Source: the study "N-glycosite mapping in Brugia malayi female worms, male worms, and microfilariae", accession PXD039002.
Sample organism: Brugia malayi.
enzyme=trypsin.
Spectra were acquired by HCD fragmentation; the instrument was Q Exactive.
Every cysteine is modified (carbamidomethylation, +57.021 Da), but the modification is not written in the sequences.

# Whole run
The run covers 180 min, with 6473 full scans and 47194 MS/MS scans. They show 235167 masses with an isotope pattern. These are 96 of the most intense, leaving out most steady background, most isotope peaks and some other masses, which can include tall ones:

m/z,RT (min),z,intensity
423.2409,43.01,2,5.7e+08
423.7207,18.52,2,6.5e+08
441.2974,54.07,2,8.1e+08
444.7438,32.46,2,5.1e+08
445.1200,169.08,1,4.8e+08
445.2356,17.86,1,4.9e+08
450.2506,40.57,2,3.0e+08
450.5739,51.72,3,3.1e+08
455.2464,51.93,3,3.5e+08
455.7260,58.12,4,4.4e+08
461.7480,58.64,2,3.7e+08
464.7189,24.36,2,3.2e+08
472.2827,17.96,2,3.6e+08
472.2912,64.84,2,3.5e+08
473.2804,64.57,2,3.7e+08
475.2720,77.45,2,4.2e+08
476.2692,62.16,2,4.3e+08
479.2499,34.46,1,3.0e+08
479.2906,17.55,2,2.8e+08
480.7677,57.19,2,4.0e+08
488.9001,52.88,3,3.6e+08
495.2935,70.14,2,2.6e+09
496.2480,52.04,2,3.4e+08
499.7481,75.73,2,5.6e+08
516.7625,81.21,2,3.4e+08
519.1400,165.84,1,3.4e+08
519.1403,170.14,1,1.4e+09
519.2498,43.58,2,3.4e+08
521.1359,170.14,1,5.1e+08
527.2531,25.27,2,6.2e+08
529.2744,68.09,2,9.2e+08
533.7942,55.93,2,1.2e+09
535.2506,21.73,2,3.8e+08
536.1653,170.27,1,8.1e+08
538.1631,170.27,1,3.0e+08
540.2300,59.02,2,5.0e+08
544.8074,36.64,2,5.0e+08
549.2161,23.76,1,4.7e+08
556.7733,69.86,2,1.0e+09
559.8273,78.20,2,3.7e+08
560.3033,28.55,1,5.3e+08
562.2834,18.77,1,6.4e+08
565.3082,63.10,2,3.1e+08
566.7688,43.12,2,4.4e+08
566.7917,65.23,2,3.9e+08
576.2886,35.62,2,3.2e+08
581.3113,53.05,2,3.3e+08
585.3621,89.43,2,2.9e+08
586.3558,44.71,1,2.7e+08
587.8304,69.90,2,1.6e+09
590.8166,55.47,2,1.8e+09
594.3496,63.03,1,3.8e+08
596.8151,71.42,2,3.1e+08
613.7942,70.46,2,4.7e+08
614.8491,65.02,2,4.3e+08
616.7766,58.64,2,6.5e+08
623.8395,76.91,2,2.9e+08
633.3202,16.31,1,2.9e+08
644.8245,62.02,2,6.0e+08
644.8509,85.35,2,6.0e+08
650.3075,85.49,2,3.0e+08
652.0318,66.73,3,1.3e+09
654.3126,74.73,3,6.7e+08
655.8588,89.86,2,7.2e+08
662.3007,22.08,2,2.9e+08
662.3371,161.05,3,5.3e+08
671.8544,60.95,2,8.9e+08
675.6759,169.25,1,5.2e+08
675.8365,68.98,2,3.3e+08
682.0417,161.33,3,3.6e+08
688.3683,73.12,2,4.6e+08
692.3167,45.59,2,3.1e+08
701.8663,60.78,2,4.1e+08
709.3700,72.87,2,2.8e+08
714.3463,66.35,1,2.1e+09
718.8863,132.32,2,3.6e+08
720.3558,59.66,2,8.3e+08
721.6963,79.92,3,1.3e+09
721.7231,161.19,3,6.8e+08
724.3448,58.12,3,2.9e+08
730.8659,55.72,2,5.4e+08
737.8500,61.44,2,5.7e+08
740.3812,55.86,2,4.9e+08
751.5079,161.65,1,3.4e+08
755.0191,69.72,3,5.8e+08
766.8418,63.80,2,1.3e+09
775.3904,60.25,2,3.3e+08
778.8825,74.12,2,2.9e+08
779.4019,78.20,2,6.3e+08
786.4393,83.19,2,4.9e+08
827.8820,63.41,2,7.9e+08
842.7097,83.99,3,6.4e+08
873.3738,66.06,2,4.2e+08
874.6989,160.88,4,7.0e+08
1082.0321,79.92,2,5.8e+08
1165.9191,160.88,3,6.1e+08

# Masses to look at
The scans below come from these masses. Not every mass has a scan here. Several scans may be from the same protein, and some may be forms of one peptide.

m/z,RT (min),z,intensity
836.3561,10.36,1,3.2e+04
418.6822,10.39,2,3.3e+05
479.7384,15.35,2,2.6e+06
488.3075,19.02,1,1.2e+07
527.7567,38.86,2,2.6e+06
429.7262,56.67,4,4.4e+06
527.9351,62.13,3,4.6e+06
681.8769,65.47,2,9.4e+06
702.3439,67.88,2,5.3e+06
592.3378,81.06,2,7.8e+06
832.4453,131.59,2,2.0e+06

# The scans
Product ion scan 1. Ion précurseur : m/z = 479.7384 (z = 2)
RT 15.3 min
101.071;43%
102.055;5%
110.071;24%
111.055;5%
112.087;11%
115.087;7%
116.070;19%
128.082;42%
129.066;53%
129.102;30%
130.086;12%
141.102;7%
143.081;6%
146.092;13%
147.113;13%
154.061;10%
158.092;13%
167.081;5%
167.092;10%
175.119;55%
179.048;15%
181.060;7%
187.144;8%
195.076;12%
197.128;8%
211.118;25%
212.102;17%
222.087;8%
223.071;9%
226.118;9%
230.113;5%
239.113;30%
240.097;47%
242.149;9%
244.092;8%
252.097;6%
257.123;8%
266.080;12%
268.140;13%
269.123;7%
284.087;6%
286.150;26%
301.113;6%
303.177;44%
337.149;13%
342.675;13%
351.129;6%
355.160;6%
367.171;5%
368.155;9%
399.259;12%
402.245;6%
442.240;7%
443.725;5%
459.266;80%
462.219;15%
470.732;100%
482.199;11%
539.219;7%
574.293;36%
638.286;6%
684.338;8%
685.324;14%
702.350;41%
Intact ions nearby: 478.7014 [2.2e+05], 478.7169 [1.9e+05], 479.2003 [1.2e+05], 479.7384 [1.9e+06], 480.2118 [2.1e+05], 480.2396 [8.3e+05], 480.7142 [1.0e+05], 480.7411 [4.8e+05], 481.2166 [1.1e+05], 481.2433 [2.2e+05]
Ion assignments: 101.071 (a1); 112.087 (imm. R-NH3); 158.092 (y1-NH3); 175.119 (y1); 239.113 (b2-H2O); 240.097 (b2-NH3); 244.092 (internal QD); 257.123 (b2); 286.150 (y2-NH3); 301.113 (internal QDG); 303.177 (y2); 342.675 (y6-H2O 2+); 367.171 (b3-H2O); 368.155 (b3-NH3); 402.245 (y3); 442.240 (y4-NH3); 459.266 (y4); 470.732 (parent-H2O 2+); 482.199 (b4-H2O); 539.219 (b5-H2O); 574.293 (y5); 638.286 (b6-H2O); 684.338 (y6-H2O); 685.324 (y6-NH3); 702.350 (y6)
Assignment: QQQDGVQR
Estimated probability: 99%
From: BMA-TLN-1, isoform a (bma-tln-1, A0A0J9Y905)

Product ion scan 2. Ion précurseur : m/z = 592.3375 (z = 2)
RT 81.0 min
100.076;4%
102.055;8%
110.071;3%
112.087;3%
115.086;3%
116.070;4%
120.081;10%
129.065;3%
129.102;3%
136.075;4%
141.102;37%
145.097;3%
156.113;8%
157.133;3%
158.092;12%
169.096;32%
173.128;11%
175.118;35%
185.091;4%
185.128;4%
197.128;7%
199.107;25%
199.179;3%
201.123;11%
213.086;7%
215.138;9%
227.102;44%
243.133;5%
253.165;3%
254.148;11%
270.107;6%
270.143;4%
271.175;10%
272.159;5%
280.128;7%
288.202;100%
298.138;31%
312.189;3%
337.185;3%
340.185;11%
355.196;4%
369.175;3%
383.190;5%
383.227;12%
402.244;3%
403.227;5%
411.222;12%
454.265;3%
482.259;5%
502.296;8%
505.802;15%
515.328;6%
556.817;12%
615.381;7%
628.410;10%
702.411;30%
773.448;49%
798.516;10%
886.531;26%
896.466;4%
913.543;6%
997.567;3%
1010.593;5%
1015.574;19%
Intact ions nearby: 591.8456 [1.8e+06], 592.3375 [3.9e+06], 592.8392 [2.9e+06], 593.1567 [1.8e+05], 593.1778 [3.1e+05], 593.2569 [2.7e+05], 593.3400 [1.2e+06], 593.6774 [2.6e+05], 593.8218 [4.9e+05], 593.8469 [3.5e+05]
Ion assignments: 102.055 (imm. E); 112.087 (imm. R-NH3); 141.102 (a2); 157.133 (internal IA-CO); 158.092 (y1-NH3); 169.096 (b2); 173.128 (internal SI-CO); 175.118 (y1); 185.128 (internal IA); 199.107 (internal PE-CO); 201.123 (internal SI); 215.138 (internal EI-CO); 227.102 (internal PE); 243.133 (internal EI); 254.148 (internal IAS-H2O); 270.143 (a3); 271.175 (y2-NH3); 272.159 (internal IAS); 280.128 (b3-H2O); 288.202 (y2); 298.138 (b3); 340.185 (internal PEI); 383.227 (a4); 403.227 (y3); 411.222 (b4); 454.265 (a5); 482.259 (b5); 502.296 (y4); 556.817 (y10 2+); 615.381 (y5); 702.411 (y6); 773.448 (y7); 886.531 (y8); 896.466 (b9); 997.567 (y9-H2O); 1015.574 (y9)
Assignment: APEIASIVDLR
Estimated probability: 99%
From: BMA-TLN-1, isoform a (bma-tln-1, A0A0J9Y905)

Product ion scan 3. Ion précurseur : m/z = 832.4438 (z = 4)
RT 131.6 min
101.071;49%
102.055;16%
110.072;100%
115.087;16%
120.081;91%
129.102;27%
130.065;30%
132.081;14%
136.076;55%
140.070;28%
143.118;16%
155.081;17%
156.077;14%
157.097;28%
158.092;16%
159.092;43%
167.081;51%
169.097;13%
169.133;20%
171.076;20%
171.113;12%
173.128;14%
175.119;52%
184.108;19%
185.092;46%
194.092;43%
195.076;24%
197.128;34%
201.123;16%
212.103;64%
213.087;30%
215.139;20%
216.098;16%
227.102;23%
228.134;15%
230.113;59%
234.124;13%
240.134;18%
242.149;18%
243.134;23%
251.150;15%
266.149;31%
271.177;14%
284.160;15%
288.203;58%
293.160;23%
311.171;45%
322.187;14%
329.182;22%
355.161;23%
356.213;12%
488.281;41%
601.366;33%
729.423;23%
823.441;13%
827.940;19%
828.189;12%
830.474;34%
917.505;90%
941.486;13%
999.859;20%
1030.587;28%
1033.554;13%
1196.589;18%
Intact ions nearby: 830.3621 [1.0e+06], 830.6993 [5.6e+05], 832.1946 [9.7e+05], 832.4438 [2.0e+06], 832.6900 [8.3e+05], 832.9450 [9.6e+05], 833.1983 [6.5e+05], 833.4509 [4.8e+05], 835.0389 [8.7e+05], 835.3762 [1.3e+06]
Ion assignments: 101.071 (a1); 102.055 (imm. E); 110.072 (imm. H); 143.118 (internal VA-CO); 157.097 (internal PS-CO); 158.092 (y1-NH3); 167.081 (internal PS-H2O); 169.133 (internal VP-CO); 171.113 (internal VA); 173.128 (internal TV-CO); 175.119 (y1); 185.092 (internal PS); 197.128 (internal VP); 201.123 (internal TV); 212.103 (b2-H2O); 213.087 (b2-NH3); 215.139 (internal EL-CO); 216.098 (internal QS); 227.102 (internal PE); 230.113 (b2); 242.149 (internal LQ); 243.134 (internal EL); 251.150 (internal IH); 266.149 (internal VPS-H2O); 271.177 (y2-NH3); 284.160 (internal VPS); 288.203 (y2); 311.171 (b3-H2O); 322.187 (internal AIH); 329.182 (b3); 355.161 (internal PEQ); 356.213 (y6-H2O 2+); 488.281 (y4); 601.366 (y5); 729.423 (y6); 827.940 (parent-NH3 4+); 828.189 (parent-NH3 4+ iso1); 830.474 (y7); 917.505 (y8); 999.859 (y27 3+); 1030.587 (y9)
Assignment: QTVPSVPEQHVAIHLQSTSQQLSTQLAELR selected as M+1
Estimated probability: 90%
From: BMA-TLN-1, isoform a (bma-tln-1, A0A0J9Y905)

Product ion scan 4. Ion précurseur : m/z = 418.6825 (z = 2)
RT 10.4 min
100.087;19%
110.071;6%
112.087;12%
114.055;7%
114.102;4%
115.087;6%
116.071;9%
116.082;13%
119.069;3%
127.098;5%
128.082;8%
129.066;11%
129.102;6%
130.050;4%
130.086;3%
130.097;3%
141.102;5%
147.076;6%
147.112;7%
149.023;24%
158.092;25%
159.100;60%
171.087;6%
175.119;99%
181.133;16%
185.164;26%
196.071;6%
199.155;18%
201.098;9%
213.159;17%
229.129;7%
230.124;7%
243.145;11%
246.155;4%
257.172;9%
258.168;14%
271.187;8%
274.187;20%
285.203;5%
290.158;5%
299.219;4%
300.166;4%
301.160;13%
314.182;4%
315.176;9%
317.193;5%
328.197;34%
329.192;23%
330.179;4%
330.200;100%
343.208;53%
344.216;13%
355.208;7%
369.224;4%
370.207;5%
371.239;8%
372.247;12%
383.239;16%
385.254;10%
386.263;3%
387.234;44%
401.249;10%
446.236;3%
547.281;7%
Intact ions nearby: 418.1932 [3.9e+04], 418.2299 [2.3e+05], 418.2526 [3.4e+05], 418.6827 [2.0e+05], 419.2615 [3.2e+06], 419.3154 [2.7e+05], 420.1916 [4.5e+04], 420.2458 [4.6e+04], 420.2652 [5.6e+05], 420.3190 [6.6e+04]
Ion assignments: 112.087 (imm. R-NH3); 158.092 (y1-NH3); 175.119 (y1); 229.129 (y2-NH3); 246.155 (y2); 300.166 (y3-NH3); 317.193 (y3); 446.236 (y4); 547.281 (y5)
Assignment: ECTEAAR
Estimated probability: 90%
From: BMA-TLN-1, isoform a (bma-tln-1, A0A0J9Y905)

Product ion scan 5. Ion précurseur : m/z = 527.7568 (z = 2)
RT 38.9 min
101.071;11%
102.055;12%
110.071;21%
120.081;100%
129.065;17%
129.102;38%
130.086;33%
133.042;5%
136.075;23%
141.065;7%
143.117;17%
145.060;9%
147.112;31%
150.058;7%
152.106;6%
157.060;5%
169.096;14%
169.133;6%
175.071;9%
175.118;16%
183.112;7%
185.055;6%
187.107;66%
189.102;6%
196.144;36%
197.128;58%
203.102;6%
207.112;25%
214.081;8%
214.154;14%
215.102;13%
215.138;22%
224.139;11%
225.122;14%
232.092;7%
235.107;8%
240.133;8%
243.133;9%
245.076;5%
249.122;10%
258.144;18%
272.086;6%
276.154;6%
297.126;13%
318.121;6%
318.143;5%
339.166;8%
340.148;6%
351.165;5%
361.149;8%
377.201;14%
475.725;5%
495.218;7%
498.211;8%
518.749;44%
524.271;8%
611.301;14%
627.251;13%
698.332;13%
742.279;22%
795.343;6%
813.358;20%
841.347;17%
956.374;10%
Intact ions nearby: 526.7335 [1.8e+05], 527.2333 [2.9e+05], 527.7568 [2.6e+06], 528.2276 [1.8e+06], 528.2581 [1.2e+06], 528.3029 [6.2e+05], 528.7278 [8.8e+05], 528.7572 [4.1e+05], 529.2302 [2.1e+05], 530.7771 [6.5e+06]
Ion assignments: 101.071 (a1); 102.055 (imm. E); 120.081 (imm. F); 129.102 (y1-H2O); 130.086 (y1-NH3); 147.112 (y1); 214.154 (a2); 224.139 (b2-H2O); 225.122 (b2-NH3); 258.144 (y2-H2O); 276.154 (y2); 339.166 (b3-H2O); 340.148 (b3-NH3); 377.201 (y3); 518.749 (parent-H2O 2+); 524.271 (y4); 611.301 (y5); 698.332 (y6); 795.343 (y7-H2O); 813.358 (y7)
Assignment: QLDSSFTEK
Estimated probability: 99%
From: BMA-TLN-1, isoform a (bma-tln-1, A0A0J9Y905)
Looks chimeric with: VDVDEYCR/2 at m/z 528.23, with 175.118 (y1); 215.102 (b2); 498.211 (y3); 627.251 (y4); 742.279 (y5); 841.347 (y6); 956.374 (y7)

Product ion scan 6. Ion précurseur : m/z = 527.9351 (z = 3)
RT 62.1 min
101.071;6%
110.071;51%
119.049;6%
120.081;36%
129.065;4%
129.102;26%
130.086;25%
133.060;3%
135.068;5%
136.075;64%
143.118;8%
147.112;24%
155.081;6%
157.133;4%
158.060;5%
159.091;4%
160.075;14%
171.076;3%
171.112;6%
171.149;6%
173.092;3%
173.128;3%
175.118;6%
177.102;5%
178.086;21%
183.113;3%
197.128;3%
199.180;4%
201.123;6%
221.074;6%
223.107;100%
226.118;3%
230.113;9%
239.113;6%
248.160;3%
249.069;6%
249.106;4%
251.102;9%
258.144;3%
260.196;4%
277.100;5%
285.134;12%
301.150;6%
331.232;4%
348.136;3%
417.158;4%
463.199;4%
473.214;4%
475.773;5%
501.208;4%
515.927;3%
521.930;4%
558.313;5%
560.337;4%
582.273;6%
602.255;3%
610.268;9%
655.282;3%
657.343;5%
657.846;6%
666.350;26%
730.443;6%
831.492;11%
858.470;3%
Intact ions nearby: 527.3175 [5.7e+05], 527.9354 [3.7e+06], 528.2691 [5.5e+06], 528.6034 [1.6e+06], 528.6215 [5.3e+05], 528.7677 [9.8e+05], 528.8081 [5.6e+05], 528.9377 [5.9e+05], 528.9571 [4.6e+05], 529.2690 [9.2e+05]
Ion assignments: 101.071 (imm. Q); 110.071 (imm. H); 120.081 (imm. F); 129.102 (y1-H2O); 130.086 (y1-NH3); 136.075 (imm. Y); 143.118 (internal AV-CO); 147.112 (y1); 155.081 (internal TA-H2O); 171.112 (internal AV); 173.092 (internal TA); 173.128 (internal VT-CO); 183.113 (internal VT-H2O); 201.123 (internal VT); 223.107 (a2); 230.113 (internal TQ); 239.113 (internal HT); 251.102 (b2); 260.196 (y2); 285.134 (internal FH); 301.150 (internal TQA); 331.232 (y3); 475.773 (y9-H2O 2+); 501.208 (internal TDFH); 521.930 (parent-H2O 3+); 558.313 (y10 2+); 560.337 (y5); 657.343 (y12-H2O 2+); 657.846 (y12-H2O 2+ iso1); 666.350 (y12 2+); 730.443 (y7); 831.492 (y8)
Assignment: SYTDFHTAVTQAIK
Estimated probability: 99%
From: BMA-TLN-1, isoform a (bma-tln-1, A0A0J9Y905)

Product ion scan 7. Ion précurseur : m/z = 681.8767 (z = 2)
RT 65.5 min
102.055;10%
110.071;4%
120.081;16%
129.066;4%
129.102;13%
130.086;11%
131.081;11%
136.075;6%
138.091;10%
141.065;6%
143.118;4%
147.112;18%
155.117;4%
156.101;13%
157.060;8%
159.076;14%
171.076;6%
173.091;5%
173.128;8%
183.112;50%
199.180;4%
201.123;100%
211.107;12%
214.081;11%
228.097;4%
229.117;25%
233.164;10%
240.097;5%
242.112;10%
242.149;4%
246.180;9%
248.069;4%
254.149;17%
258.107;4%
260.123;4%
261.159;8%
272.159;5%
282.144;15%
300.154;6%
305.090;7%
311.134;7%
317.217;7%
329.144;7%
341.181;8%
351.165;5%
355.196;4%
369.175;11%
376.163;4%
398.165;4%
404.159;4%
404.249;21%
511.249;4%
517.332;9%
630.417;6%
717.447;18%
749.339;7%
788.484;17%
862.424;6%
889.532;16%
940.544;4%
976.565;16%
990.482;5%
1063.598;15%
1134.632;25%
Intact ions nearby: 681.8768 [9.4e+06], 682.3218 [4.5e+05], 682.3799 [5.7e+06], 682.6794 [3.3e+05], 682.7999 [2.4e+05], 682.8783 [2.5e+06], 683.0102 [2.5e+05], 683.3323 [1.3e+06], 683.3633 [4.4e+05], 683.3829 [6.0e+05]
Ion assignments: 102.055 (a1); 129.102 (y1-H2O); 130.086 (y1-NH3); 131.081 (internal AS-CO); 141.065 (internal AS-H2O); 147.112 (y1); 159.076 (internal AS); 173.091 (internal TA); 201.123 (a2); 211.107 (b2-H2O); 229.117 (b2); 242.112 (internal STA-H2O); 246.180 (y2); 260.123 (internal STA); 272.159 (a3); 282.144 (b3-H2O); 300.154 (b3); 317.217 (y3); 369.175 (b4-H2O); 404.249 (y4); 517.332 (y5); 630.417 (y6); 717.447 (y7); 788.484 (y8); 889.532 (y9); 976.565 (y10); 1063.598 (y11); 1134.632 (y12)
Assignment: EVASSTASLISAVK
Estimated probability: 99%
From: BMA-TLN-1, isoform a (bma-tln-1, A0A0J9Y905)

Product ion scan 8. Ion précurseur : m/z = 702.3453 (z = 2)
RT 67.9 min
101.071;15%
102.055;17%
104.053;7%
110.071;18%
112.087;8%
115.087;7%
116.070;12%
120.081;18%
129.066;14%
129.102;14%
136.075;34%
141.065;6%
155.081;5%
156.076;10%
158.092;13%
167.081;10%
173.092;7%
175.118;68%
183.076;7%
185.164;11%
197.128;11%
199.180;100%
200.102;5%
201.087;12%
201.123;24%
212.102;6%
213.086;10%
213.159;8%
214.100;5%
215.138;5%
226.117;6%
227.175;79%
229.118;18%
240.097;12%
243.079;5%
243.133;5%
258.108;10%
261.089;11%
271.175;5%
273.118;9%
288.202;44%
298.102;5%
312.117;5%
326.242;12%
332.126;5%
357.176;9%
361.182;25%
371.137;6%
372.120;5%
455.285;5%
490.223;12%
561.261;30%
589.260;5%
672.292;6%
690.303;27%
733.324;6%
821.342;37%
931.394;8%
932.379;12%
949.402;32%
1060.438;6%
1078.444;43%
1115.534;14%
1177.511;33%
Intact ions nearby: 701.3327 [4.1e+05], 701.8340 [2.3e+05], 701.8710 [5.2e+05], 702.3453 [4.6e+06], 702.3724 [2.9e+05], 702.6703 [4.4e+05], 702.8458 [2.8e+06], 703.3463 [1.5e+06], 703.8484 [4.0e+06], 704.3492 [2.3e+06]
Ion assignments: 101.071 (imm. Q); 102.055 (imm. E); 104.053 (imm. M); 112.087 (imm. R-NH3); 158.092 (y1-NH3); 173.092 (internal EA-CO); 175.118 (y1); 183.076 (internal EA-H2O); 185.164 (internal LV-CO); 199.180 (a2); 201.087 (internal EA); 201.123 (internal VE-CO); 213.159 (internal LV); 227.175 (b2); 229.118 (internal VE); 240.097 (internal EQ-H2O); 243.079 (internal ME-H2O); 258.108 (internal EQ); 261.089 (internal ME); 273.118 (y2-NH3); 326.242 (b3); 332.126 (internal MEA); 357.176 (internal VEQ); 361.182 (y3); 455.285 (b4); 490.223 (y4); 561.261 (y5); 589.260 (y10 2+); 672.292 (y6-H2O); 690.303 (y6); 821.342 (y7); 931.394 (y8-H2O); 932.379 (y8-NH3); 949.402 (y8); 1060.438 (y9-H2O); 1078.444 (y9); 1177.511 (y10)
Assignment: LLVEQMEAEADR
Estimated probability: 99%
From: BMA-TLN-1, isoform a (bma-tln-1, A0A0J9Y905)

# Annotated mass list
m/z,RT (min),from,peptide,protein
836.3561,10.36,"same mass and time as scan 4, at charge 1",ECTEAAR,bma-tln-1
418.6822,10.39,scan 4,ECTEAAR,bma-tln-1
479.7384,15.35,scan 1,QQQDGVQR,bma-tln-1
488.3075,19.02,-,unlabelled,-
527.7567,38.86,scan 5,QLDSSFTEK,bma-tln-1
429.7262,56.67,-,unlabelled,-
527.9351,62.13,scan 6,SYTDFHTAVTQAIK,bma-tln-1
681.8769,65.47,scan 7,EVASSTASLISAVK,bma-tln-1
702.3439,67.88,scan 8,LLVEQMEAEADR,bma-tln-1
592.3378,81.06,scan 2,APEIASIVDLR,bma-tln-1
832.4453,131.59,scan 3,QTVPSVPEQHVAIHLQSTSQQLSTQLAELR selected as M+1,bma-tln-1

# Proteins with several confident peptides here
- Scans 1, 2, 3, 4, 5, 6, 7 and 8: 8 peptides of BMA-TLN-1, isoform a (bma-tln-1, A0A0J9Y905). These scans cover residues 866-877, 1037-1066, 1244-1254, 1286-1307, 1540-1562 and 1566-1572 of its 2542 residues.